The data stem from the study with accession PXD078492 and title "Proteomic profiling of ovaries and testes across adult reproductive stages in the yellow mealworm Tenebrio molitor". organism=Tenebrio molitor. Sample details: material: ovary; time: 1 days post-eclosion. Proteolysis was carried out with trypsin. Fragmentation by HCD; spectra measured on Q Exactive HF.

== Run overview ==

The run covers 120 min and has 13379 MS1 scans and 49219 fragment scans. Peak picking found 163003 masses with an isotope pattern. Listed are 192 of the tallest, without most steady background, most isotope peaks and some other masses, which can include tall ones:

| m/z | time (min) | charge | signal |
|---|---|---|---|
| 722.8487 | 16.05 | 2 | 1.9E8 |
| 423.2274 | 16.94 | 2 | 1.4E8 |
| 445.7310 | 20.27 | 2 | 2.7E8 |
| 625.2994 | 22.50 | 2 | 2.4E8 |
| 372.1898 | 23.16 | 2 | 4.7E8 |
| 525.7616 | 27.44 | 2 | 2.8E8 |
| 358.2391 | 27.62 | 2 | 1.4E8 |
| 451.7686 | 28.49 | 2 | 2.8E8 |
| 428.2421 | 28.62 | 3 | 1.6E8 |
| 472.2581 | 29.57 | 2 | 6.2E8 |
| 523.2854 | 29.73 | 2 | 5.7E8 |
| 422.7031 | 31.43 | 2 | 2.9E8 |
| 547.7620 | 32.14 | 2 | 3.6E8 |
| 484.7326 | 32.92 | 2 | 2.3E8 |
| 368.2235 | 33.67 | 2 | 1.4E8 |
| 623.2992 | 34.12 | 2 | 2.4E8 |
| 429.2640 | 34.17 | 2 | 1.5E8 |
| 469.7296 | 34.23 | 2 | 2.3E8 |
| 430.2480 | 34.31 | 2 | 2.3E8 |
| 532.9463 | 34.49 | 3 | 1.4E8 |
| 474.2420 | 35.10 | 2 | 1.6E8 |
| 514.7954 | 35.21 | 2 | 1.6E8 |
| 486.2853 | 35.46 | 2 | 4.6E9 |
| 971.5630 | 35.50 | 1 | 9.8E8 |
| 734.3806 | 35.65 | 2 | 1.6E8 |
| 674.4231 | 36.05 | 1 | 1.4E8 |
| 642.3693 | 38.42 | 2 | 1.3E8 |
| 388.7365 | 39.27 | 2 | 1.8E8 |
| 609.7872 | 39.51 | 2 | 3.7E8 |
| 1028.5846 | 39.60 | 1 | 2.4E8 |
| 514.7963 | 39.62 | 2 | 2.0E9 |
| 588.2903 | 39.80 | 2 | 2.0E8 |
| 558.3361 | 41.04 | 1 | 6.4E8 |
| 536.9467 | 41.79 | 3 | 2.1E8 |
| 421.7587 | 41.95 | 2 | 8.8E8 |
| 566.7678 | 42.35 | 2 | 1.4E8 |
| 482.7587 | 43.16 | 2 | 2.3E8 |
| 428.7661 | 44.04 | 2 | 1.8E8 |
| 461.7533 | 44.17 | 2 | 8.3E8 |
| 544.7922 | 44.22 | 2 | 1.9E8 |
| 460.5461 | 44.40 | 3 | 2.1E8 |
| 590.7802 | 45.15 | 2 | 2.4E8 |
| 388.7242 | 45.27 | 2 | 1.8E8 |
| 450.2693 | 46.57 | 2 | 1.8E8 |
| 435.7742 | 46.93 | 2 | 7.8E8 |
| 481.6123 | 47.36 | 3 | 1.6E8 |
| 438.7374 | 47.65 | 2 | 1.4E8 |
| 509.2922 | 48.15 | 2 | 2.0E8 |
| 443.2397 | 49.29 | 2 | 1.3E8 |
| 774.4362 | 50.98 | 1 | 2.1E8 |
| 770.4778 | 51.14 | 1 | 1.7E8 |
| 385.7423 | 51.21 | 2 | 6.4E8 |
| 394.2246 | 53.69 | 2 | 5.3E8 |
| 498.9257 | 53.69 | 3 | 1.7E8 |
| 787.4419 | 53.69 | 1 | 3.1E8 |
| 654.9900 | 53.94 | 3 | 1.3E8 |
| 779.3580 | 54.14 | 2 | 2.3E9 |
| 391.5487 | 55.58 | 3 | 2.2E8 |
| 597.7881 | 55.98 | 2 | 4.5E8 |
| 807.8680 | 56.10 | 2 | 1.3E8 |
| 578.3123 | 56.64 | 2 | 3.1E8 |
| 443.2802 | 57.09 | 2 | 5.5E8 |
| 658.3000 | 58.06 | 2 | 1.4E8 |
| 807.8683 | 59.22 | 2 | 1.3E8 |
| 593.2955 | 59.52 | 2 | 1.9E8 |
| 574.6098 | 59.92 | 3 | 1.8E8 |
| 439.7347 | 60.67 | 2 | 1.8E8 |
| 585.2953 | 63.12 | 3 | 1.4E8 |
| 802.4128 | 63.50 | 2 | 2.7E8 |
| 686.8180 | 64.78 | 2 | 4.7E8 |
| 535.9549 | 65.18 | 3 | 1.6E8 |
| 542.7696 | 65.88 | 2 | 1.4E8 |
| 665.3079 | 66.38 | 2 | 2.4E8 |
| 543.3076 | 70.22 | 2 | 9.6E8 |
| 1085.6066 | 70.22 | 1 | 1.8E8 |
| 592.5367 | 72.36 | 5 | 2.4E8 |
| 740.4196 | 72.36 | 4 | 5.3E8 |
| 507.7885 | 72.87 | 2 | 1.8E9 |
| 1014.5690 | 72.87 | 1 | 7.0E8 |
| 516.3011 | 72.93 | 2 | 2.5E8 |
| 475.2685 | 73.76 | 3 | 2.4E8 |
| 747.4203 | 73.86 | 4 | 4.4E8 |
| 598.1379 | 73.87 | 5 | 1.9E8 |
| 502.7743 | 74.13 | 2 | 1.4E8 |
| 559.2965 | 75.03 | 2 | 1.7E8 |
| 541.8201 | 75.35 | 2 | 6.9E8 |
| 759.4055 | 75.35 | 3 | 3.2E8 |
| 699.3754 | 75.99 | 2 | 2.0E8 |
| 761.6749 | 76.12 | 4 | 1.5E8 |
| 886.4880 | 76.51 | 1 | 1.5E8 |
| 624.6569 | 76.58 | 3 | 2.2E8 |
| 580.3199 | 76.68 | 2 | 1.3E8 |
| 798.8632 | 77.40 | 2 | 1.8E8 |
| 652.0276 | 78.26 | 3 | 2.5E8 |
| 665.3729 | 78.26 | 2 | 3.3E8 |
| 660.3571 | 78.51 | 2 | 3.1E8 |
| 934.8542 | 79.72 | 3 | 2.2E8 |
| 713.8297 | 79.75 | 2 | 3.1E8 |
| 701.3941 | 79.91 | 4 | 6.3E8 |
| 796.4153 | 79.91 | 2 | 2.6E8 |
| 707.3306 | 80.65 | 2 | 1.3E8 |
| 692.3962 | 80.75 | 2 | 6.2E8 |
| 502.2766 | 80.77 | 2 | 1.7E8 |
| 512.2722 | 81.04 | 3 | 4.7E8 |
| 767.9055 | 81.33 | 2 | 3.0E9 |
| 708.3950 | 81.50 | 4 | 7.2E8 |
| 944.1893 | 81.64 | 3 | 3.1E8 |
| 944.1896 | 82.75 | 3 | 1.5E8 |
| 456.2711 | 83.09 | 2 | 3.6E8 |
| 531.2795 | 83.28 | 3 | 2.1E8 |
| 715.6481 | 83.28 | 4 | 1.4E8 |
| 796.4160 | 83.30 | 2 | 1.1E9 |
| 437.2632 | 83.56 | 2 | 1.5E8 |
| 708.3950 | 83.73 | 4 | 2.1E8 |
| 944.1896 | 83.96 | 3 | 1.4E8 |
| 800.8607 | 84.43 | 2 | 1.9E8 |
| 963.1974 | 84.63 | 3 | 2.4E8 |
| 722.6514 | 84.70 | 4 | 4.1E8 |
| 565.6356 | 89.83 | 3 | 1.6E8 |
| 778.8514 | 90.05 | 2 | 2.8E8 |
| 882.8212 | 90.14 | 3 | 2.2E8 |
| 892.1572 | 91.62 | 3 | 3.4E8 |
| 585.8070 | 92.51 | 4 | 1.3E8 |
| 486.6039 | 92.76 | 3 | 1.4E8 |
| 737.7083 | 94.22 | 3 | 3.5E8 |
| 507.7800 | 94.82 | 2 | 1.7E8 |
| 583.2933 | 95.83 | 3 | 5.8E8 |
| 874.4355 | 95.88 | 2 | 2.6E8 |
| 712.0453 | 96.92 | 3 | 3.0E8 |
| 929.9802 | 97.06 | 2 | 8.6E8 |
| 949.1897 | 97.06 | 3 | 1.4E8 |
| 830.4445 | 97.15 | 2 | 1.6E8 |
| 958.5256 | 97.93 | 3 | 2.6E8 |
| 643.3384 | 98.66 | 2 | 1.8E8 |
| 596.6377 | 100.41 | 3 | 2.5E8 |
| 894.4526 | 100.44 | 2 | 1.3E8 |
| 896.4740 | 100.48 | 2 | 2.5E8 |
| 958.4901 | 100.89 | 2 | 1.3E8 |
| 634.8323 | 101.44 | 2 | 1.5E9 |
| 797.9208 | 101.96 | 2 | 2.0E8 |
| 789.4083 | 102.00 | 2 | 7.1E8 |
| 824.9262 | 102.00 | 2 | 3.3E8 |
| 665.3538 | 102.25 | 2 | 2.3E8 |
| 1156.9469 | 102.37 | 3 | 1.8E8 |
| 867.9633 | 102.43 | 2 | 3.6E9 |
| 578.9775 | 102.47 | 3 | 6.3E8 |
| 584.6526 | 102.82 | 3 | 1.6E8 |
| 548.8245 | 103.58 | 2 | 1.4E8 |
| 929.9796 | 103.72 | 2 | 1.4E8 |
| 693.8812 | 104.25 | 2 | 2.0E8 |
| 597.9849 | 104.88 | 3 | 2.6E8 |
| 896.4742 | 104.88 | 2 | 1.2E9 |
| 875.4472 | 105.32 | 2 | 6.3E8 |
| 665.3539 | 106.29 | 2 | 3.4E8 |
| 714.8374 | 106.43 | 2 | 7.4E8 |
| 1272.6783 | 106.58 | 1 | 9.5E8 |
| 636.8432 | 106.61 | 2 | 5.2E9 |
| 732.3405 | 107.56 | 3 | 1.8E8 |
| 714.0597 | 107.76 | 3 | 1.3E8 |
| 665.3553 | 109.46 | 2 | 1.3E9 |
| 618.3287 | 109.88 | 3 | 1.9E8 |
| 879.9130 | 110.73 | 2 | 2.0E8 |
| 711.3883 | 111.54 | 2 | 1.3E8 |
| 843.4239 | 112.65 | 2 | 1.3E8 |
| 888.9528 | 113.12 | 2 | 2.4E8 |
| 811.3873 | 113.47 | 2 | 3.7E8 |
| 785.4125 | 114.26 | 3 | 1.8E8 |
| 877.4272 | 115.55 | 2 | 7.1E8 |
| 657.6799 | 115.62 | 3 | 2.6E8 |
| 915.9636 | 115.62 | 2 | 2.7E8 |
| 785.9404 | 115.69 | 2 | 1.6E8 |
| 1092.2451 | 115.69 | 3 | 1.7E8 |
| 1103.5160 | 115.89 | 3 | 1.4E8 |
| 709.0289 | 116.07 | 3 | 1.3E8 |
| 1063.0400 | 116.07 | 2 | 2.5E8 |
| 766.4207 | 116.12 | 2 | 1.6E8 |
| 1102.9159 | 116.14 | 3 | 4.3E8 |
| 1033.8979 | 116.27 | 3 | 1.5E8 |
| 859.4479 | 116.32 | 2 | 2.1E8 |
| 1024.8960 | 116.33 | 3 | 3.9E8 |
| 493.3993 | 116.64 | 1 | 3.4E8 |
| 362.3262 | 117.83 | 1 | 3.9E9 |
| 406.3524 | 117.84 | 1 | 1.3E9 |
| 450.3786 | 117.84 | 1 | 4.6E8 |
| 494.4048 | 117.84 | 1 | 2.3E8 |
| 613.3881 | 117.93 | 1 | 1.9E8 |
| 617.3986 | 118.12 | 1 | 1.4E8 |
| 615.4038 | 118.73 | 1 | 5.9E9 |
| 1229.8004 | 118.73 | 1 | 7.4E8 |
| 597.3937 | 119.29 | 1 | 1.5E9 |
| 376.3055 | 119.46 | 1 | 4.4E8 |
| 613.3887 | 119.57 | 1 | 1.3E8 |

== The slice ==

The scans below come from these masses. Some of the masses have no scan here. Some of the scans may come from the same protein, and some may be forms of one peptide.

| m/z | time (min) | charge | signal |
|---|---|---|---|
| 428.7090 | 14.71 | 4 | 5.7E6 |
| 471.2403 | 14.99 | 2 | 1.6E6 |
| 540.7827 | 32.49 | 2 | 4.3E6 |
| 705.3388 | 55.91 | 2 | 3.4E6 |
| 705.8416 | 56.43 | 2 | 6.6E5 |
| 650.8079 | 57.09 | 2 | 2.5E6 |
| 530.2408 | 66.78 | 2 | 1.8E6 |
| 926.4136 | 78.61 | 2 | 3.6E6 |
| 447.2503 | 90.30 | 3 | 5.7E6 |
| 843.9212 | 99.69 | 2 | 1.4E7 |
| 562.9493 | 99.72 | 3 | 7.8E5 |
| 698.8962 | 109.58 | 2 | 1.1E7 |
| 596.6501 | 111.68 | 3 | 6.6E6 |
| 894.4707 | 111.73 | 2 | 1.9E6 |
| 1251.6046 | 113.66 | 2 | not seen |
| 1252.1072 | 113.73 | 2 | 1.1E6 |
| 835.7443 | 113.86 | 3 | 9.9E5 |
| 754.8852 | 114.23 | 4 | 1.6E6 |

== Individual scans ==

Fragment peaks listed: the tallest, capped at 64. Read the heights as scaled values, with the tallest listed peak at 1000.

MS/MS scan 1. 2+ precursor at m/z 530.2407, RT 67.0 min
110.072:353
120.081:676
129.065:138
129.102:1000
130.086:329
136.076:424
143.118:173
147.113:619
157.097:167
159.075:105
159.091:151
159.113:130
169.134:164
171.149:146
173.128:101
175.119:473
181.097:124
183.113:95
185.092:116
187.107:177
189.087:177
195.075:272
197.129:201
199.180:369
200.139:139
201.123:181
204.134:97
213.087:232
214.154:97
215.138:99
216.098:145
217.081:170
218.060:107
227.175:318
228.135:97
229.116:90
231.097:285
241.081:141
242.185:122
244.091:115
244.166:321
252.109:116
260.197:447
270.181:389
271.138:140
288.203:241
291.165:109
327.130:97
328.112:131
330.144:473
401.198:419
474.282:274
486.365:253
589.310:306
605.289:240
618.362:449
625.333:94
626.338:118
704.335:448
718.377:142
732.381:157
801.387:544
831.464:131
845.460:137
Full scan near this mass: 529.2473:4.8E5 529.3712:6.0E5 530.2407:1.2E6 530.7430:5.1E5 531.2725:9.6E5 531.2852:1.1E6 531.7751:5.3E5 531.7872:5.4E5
First choice: EEPDDWLR (secure)
Fragment assignments:
801.387	y6
175.119	y1
704.335	y5
401.198	y6++
589.310	y4
231.097	a2
474.282	y3
288.203	y2
159.091	imm W
241.081	b2-H2O
328.112	internal PDD

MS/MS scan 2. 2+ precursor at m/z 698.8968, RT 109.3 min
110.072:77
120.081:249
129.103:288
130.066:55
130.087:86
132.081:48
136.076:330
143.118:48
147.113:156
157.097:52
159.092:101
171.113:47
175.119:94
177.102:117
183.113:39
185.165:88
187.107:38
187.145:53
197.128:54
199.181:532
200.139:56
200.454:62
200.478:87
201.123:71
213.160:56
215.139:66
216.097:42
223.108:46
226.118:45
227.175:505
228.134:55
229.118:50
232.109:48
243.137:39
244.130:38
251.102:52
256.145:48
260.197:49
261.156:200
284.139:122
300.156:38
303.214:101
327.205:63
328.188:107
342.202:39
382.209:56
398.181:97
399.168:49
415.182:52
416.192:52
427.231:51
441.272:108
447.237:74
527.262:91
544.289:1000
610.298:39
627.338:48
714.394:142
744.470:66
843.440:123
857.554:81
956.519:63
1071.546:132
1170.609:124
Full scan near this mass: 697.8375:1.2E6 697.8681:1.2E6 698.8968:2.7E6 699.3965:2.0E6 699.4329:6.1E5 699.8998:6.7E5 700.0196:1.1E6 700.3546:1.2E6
First choice: ILVDIEGIPWNK (secure)
Fragment assignments:
544.289	y4
199.181	a2
227.175	b2
129.103	y1-H2O
261.156	y2
147.113	y1
714.394	y6
1071.546	y9
1170.609	y10
843.440	y7
284.139	internal PW
441.272	b4
328.188	internal LVD
159.092	imm W
398.181	internal PWN
527.262	y4-NH3
185.165	internal LV-CO
130.087	y1-NH3
447.237	y3
201.123	internal DI-CO
215.139	internal IE-CO
956.519	y8
213.160	internal LV
415.182	internal DIEG
229.118	internal DI
143.118	internal GI-CO
256.145	internal PW-CO
171.113	internal GI
243.137	internal IE
244.130	y2-NH3
300.156	internal IEG

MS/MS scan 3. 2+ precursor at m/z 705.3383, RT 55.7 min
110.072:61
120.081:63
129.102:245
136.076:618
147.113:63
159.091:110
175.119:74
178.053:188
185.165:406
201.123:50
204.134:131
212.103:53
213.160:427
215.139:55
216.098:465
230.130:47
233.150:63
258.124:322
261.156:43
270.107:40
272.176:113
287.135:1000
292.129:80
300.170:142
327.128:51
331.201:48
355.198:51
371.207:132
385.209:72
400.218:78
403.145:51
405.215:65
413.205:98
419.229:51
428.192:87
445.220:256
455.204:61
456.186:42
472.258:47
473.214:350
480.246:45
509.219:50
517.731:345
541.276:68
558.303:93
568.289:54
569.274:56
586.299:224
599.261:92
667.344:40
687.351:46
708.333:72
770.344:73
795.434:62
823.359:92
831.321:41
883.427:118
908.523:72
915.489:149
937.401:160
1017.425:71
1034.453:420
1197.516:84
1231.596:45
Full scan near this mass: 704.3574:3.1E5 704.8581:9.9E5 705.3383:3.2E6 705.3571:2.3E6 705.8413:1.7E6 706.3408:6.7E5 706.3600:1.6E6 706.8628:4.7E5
First choice: VLYPNDNNFEGK (secure)
Fragment assignments:
136.076	imm Y
213.160	b2
1034.453	y9
185.165	a2
517.731	y9++
129.102	y1-H2O
937.401	y8
204.134	y2
823.359	y7
599.261	y10++
1197.516	y10
708.333	y6
1017.425	y9-NH3
147.113	y1
120.081	imm F
327.128	internal PND
509.219	y9-NH3++
480.246	y4

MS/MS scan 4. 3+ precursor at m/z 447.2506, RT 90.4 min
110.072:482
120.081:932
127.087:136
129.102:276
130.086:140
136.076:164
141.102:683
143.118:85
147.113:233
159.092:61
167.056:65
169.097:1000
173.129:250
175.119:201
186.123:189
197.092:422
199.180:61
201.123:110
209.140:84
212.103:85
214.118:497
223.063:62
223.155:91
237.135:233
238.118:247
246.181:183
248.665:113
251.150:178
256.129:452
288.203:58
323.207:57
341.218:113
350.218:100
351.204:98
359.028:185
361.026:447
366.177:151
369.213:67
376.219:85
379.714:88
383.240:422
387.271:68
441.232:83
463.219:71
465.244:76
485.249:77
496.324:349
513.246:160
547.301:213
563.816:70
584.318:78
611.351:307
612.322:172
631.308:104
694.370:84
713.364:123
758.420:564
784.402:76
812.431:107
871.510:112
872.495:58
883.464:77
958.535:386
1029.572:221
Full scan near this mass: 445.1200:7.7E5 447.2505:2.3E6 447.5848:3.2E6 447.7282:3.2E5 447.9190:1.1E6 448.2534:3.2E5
First choice: VNPASIFDIHVK (secure)
Fragment assignments:
169.097	internal PA
120.081	imm F
141.102	internal PA-CO
758.420	y6
214.118	b2
110.072	imm H
256.129	internal PAS
197.092	b2-NH3
383.240	y3
958.535	y8
496.324	y4
611.351	y5
129.102	y1-H2O
173.129	internal SI-CO
238.118	internal PAS-H2O
237.135	internal HV
147.113	y1
1029.572	y9
186.123	a2
246.181	y2
251.150	internal IH
612.322	y11-NH3++
513.246	internal FDIH
366.177	internal DIH
130.086	y1-NH3
248.665	y4++
871.510	y7
201.123	internal SI
631.308	internal PASIFD
350.218	internal IHV
223.155	internal IH-CO
379.714	y6++
212.103	internal NP
209.140	internal HV-CO
465.244	internal DIHV
463.219	internal SIFD
563.816	y10++
369.213	internal PASI

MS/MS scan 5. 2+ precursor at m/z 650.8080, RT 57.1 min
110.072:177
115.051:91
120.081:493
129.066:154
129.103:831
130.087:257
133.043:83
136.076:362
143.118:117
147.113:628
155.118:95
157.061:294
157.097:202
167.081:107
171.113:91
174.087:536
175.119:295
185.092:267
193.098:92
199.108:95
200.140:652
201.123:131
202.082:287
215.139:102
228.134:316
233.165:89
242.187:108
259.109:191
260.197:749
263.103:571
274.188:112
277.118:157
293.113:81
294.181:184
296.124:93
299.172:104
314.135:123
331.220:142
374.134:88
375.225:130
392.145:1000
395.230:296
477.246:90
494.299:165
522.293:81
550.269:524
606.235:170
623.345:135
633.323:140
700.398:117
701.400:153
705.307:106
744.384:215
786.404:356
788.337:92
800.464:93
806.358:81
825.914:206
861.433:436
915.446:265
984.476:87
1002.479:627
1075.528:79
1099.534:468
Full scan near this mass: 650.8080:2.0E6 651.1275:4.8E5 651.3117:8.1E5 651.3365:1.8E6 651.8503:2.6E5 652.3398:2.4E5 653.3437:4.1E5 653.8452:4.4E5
First choice: NSPSEYEVTFK (secure)
Fragment assignments:
129.103	y1-H2O
147.113	y1
1002.479	y8
174.087	a2
550.269	y9++
120.081	imm F
1099.534	y9
136.076	imm Y
786.404	y6
395.230	y3
202.082	b2
915.446	y7
130.087	y1-NH3
294.181	y2
494.299	y4
623.345	y5
314.135	internal PSE
705.307	internal PSEYEV
296.124	internal PSE-H2O
984.476	y8-H2O

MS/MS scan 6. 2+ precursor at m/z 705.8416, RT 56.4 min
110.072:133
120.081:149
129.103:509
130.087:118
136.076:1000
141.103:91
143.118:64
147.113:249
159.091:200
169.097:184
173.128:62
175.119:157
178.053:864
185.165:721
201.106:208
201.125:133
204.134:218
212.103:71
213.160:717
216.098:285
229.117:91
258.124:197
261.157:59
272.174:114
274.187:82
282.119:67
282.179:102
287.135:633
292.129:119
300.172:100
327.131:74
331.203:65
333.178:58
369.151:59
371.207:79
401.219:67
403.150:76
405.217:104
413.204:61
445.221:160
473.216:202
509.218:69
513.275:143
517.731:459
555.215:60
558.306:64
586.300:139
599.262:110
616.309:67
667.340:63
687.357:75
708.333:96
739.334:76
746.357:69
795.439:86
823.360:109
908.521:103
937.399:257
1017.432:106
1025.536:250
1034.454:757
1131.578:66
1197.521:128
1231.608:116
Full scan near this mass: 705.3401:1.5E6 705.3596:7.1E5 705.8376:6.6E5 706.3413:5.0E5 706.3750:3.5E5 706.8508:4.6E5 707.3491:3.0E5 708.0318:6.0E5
First choice: VLYPNDNNFEGK via the M+1 peak (secure)
Fragment assignments:
136.076	imm Y
1034.454	y9
185.165	a2
213.160	b2
129.103	y1-H2O
517.731	y9++
937.399	y8
147.113	y1
204.134	y2
120.081	imm F
1197.521	y10
130.087	y1-NH3
599.262	y10++
823.360	y7
1017.432	y9-NH3
708.333	y6
327.131	internal PND
212.103	internal PN
509.218	y9-NH3++
555.215	internal PNDNN
333.178	y3

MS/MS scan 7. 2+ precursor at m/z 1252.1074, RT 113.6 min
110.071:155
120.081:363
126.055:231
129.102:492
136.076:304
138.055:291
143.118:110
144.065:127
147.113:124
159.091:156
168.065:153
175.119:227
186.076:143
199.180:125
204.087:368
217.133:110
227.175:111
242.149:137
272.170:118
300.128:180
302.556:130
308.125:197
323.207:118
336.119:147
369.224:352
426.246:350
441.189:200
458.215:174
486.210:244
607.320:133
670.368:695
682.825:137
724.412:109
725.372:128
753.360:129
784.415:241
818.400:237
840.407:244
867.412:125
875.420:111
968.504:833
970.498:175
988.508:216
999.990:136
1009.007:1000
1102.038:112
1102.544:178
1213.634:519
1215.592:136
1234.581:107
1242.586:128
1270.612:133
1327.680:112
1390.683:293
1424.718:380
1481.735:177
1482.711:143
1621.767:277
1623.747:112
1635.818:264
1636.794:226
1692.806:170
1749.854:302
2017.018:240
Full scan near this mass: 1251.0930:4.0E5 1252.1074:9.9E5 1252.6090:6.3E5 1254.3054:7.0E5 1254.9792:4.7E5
First choice: GGGQWPGLGGPGGPGGPQGFNPFGPPR via the M+1 peak (secure)
Fragment assignments:
1009.007	y22++
670.368	y6
1213.634	y11
1424.718	y14
120.081	imm F
369.224	y3
426.246	y4
1749.854	y19
1635.818	y17
486.210	b5
784.415	y7
2017.018	y22
818.400	y17++
175.119	y1
988.508	y9
300.128	b4
1102.544	y23++ isotope
1481.735	y15
458.215	a5
1692.806	y18
159.091	imm W
1270.612	y12
753.360	b8
725.372	a8
1242.586	p-H2O++
867.412	b10
272.170	y2
1327.680	y13
1102.038	y23++
875.420	y19++

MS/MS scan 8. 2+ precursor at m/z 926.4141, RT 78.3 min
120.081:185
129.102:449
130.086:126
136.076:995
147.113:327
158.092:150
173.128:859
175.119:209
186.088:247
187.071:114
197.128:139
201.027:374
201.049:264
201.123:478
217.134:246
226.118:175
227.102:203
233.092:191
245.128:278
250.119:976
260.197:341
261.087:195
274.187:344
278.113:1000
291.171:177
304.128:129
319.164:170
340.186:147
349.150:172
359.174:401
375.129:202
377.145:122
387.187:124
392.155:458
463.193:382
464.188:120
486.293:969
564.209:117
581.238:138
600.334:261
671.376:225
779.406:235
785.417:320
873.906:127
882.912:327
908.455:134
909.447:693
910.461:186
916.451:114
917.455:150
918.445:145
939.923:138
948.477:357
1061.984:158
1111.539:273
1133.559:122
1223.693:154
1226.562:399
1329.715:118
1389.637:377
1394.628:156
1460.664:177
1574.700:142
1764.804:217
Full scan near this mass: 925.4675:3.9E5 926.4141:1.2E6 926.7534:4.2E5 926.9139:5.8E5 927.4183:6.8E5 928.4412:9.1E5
First choice: NYNAYDYYNANPELK (secure)
Fragment assignments:
278.113	b2
136.076	imm Y
250.119	a2
486.293	y4
392.155	b3
129.102	y1-H2O
1226.562	y10
463.193	b4
1389.637	y11
948.477	y8
260.197	y2
147.113	y1
785.417	y7
1111.539	y9
600.334	y5
186.088	internal NA
671.376	y6
227.102	internal PE
375.129	b3-NH3
261.087	b2-NH3
1460.664	y12
349.150	internal YNA
158.092	internal NA-CO
340.186	internal PEL
1574.700	y13
130.086	y1-NH3

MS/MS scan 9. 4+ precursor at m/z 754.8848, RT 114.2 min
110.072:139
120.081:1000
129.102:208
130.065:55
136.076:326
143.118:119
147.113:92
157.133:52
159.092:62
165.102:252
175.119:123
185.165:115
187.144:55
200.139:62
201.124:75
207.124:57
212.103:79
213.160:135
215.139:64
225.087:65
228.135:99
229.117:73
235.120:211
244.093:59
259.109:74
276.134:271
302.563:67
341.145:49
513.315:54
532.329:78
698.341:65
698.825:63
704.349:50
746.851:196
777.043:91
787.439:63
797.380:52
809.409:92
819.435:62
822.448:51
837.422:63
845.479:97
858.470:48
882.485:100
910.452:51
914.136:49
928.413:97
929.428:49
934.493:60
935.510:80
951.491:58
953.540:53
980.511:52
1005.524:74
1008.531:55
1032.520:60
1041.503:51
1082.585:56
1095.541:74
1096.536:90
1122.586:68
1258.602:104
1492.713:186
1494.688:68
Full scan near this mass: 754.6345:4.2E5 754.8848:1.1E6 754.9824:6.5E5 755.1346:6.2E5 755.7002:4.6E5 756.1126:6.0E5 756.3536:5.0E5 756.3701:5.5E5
First choice: FQVLTPHELMVQVPHYDDTELVTFR via the M+2 peak (probable)
Fragment assignments:
120.081	imm F
136.076	imm Y
276.134	b2
235.120	internal PH
746.851	y12++
1492.713	y12
110.072	imm H
213.160	internal VL
175.119	y1
185.165	internal VL-CO
1258.602	y10
228.135	internal QV
809.409	y20+++
777.043	y19+++
1096.536	y18++
201.124	internal VT
259.109	b2-NH3
1095.541	y9
698.341	y11++
215.139	internal LT
200.139	internal QV-CO
934.493	b8-H2O
951.491	b16-H2O++
207.124	internal PH-CO
187.144	internal LT-CO
980.511	y8

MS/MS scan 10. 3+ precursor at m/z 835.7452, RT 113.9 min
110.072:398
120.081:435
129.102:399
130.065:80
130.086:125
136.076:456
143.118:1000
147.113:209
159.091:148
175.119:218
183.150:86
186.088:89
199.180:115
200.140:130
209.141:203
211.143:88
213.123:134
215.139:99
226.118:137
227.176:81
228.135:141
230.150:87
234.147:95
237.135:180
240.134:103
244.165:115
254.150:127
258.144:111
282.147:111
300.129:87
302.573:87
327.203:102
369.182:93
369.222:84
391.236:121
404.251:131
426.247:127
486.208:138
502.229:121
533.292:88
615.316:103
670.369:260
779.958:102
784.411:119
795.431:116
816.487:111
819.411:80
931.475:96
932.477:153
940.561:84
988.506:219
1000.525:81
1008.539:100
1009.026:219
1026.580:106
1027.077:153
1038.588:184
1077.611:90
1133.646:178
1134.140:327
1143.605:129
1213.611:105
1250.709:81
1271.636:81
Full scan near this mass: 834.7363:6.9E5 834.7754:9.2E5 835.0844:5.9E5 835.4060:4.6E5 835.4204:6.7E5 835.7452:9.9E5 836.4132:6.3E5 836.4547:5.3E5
First choice: GGGQWPGLGGPGGPGGPQGFNPFGPPR via the M+3 peak (probable)
Fragment assignments:
120.081	imm F
670.369	y6
988.506	y9
175.119	y1
932.477	y8 isotope
159.091	imm W
228.135	internal GLG
486.208	b5
426.247	y4
784.411	y7
1213.611	y11
931.475	y8
300.129	b4
369.222	y3

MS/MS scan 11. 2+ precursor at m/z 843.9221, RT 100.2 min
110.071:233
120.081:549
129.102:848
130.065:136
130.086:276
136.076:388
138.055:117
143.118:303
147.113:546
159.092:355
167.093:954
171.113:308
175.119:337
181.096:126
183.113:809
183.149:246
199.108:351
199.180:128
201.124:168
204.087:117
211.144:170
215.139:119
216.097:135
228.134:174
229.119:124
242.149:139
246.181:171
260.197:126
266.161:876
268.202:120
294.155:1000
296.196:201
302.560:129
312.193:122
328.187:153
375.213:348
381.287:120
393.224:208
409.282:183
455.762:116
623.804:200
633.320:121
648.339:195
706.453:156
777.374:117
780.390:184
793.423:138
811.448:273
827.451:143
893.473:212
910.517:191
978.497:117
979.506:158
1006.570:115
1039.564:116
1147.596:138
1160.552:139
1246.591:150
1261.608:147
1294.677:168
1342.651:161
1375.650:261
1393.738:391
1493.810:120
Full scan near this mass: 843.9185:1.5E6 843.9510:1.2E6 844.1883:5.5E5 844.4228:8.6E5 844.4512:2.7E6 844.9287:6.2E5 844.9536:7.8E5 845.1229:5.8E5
First choice: TPINTDEELNNWLK (probable)
Fragment assignments:
129.102	y1-H2O
147.113	y1
159.092	imm W
199.108	b2
171.113	a2
130.086	y1-NH3
1375.650	y11
1261.608	y10
1160.552	y9
260.197	y2
181.096	b2-H2O
312.193	b3

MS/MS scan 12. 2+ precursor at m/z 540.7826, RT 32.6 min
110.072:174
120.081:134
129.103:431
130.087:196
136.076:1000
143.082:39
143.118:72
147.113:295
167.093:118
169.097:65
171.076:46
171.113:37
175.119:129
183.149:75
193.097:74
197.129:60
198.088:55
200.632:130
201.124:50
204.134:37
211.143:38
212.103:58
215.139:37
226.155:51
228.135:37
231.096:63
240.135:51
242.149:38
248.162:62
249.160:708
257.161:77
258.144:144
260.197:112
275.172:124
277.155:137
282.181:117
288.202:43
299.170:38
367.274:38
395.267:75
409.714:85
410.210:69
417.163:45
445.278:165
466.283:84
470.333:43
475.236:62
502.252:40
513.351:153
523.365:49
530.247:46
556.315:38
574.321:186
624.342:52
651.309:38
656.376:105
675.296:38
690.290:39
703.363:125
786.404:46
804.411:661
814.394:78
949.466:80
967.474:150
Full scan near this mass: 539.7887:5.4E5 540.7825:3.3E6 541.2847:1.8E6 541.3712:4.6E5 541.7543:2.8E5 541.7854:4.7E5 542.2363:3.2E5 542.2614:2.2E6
First choice: LYTEEGLQK (secure)
Fragment assignments:
136.076	imm Y
249.160	a2
804.411	y7
129.103	y1-H2O
147.113	y1
130.087	y1-NH3
574.321	y5
445.278	y4
967.474	y8
258.144	y2-NH3
277.155	b2
703.363	y6
275.172	y2
949.466	y8-H2O
257.161	y2-H2O
143.118	internal GL-CO
231.096	internal TE
475.236	y8-H2O++
786.404	y7-H2O
417.163	internal TEEG
556.315	y5-H2O
299.170	internal GLQ
675.296	b6-H2O
242.149	internal LQ
171.113	internal GL

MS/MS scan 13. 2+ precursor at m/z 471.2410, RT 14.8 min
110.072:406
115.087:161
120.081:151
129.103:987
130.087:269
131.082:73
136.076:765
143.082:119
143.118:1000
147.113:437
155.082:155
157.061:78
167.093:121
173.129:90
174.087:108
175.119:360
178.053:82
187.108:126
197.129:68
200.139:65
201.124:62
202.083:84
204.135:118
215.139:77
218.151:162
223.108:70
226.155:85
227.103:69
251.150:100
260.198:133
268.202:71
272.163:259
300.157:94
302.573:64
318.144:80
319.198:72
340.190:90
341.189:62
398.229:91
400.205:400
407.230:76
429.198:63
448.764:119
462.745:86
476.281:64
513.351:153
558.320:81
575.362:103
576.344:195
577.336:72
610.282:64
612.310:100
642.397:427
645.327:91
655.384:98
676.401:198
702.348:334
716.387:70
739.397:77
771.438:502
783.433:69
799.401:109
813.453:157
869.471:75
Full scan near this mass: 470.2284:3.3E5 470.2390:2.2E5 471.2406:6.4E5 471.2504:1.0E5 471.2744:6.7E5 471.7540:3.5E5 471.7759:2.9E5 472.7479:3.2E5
First choice: AAPGYYTAK (secure)
Fragment assignments:
129.103	y1-H2O
136.076	imm Y
147.113	y1
400.205	y7++
702.348	y6
130.087	y1-NH3
218.151	y2
115.087	a2
143.082	b2
799.401	y7
645.327	y5
318.144	internal PGY
319.198	y3
200.139	y2-H2O
201.124	y2-NH3

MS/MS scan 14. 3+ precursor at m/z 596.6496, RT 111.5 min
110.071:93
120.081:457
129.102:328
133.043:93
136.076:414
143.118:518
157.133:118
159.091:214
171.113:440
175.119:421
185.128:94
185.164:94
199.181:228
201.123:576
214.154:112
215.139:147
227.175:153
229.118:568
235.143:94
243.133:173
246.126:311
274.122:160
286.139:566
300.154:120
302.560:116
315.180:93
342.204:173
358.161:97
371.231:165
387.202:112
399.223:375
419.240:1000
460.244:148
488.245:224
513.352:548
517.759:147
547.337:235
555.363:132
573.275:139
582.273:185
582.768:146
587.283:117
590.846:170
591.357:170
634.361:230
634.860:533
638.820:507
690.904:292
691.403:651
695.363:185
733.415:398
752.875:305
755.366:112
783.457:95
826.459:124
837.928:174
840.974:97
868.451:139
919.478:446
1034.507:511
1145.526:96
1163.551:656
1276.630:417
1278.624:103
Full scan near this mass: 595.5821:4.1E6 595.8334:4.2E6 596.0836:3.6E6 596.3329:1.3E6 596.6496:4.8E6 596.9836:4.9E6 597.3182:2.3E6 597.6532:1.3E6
First choice: IGIDILEDGEWKPFR (secure)
Fragment assignments:
419.240	y3
1163.551	y9
201.123	internal ID-CO
229.118	internal ID
286.139	internal GID
143.118	a2
1034.507	y8
638.820	y10++
120.081	imm F
919.478	y7
171.113	b2
175.119	y1
1276.630	y10
733.415	y5
399.223	b4
752.875	y12++
547.337	y4
199.181	internal IL-CO
159.091	imm W
582.273	y9++
695.363	y11++
837.928	y14++
342.204	internal IDI
243.133	internal LE
371.231	a4
227.175	internal IL
460.244	y7++
517.759	y8++
215.139	internal LE-CO
573.275	y9-H2O++
358.161	internal LED
315.180	internal WK

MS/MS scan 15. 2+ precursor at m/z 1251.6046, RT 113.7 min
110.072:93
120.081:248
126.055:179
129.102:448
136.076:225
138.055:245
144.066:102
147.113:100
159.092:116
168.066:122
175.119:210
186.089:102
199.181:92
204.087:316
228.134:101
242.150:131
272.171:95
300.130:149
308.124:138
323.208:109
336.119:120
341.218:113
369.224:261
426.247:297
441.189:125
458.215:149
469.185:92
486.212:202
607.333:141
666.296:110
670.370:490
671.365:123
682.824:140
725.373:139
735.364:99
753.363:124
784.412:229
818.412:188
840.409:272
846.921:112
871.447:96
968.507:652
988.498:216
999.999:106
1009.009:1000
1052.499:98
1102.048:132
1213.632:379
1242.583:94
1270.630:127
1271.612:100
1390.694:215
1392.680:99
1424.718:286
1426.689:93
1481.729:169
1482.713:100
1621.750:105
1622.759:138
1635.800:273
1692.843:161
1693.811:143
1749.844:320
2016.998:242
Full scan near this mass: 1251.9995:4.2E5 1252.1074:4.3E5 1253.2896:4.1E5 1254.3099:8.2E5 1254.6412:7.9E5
First choice: GGGQWPGLGGPGGPGGPQGFNPFGPPR (secure)
Fragment assignments:
1009.009	y22++
670.370	y6
1213.632	y11
1749.844	y19
426.247	y4
1424.718	y14
1635.800	y17
369.224	y3
120.081	imm F
2016.998	y22
784.412	y7
988.498	y9
175.119	y1
486.212	b5
818.412	y17++
1481.729	y15
1692.843	y18
300.130	b4
458.215	a5
725.373	a8
1102.048	y23++
1270.630	y12
753.363	b8
159.092	imm W
846.921	y18++
186.089	internal GQ
228.134	internal GLG
1271.612	b16-H2O
735.364	b8-H2O
272.171	y2
1242.583	p-H2O++
469.185	b5-NH3

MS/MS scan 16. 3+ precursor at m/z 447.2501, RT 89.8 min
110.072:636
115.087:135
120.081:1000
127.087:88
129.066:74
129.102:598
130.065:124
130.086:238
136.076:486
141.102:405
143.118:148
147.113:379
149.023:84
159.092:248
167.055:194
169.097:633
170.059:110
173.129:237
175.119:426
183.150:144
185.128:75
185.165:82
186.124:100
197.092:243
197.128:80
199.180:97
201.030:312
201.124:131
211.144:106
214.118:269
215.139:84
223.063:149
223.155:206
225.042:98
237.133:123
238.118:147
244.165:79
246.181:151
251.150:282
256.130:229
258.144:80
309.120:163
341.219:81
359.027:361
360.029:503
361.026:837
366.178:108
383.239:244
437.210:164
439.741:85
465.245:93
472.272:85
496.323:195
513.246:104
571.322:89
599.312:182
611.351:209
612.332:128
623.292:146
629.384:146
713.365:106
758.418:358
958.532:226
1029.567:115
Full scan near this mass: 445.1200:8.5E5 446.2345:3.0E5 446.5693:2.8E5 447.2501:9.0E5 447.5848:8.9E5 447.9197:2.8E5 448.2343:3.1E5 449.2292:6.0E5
The same precursor as scan 4. The peaks in common include scan 4's y1, y2, y3, y4, y5, y6, y8 and y9.
First choice: VNPASIFDIHVK (secure)
Fragment assignments:
120.081	imm F
110.072	imm H
129.102	y1-H2O
147.113	y1
758.418	y6
214.118	b2
383.239	y3
197.092	b2-NH3
130.086	y1-NH3
256.130	internal PAS
958.532	y8
611.351	y5
496.323	y4
246.181	y2
238.118	internal PAS-H2O
1029.567	y9
366.178	internal DIH
513.246	internal FDIH
186.124	a2
465.245	internal DIHV

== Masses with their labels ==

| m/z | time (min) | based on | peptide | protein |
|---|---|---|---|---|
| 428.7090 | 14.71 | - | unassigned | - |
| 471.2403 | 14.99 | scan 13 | AAPGYYTAK | Alpha-1,4 glucan phosphorylase (A0A8J6LAH5) |
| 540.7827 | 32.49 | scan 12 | LYTEEGLQK | Alpha-1,4 glucan phosphorylase (A0A8J6LAH5) |
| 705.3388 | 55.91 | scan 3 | VLYPNDNNFEGK | Alpha-1,4 glucan phosphorylase (A0A8J6LAH5) |
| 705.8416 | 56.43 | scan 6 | VLYPNDNNFEGK via the M+1 peak | Alpha-1,4 glucan phosphorylase (A0A8J6LAH5) |
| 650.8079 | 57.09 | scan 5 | NSPSEYEVTFK | Protein Skeletor (A0A8J6HFP8) |
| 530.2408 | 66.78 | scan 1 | EEPDDWLR | Alpha-1,4 glucan phosphorylase (A0A8J6LAH5) |
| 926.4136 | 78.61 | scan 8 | NYNAYDYYNANPELK | Alpha-1,4 glucan phosphorylase (A0A8J6LAH5) |
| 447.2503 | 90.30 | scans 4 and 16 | VNPASIFDIHVK | Alpha-1,4 glucan phosphorylase (A0A8J6LAH5) |
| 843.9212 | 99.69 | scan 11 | TPINTDEELNNWLK | Protein Skeletor (A0A8J6HFP8) |
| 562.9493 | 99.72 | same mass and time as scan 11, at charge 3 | TPINTDEELNNWLK | Protein Skeletor (A0A8J6HFP8) |
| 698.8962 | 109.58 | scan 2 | ILVDIEGIPWNK | Alpha-1,4 glucan phosphorylase (A0A8J6LAH5) |
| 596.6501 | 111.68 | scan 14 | IGIDILEDGEWKPFR | Protein Skeletor (A0A8J6HFP8) |
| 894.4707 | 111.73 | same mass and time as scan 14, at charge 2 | IGIDILEDGEWKPFR | Protein Skeletor (A0A8J6HFP8) |
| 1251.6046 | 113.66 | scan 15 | GGGQWPGLGGPGGPGGPQGFNPFGPPR | a variant or close relative of Alpha-1,4 glucan phosphorylase (A0A8J6LAH5) |
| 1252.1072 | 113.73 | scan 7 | GGGQWPGLGGPGGPGGPQGFNPFGPPR via the M+1 peak | a variant or close relative of Alpha-1,4 glucan phosphorylase (A0A8J6LAH5) |
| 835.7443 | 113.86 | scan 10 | GGGQWPGLGGPGGPGGPQGFNPFGPPR via the M+3 peak | a variant or close relative of Alpha-1,4 glucan phosphorylase (A0A8J6LAH5) |
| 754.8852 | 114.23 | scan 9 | FQVLTPHELMVQVPHYDDTELVTFR via the M+2 peak | Alpha-1,4 glucan phosphorylase (A0A8J6LAH5) |

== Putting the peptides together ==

- Scans 1, 2, 3, 4, 6, 7, 8, 9, 10, 12, 13, 15 and 16: 9 peptides of Alpha-1,4 glucan phosphorylase (GEV33_009858, A0A8J6LAH5) or of its close relatives.
- Scans 5, 11 and 14: 3 peptides of Protein Skeletor (GEV33_009495, A0A8J6HFP8). These scans cover residues 2197-2210, 2758-2772 and 2794-2804 of its 2841 residues.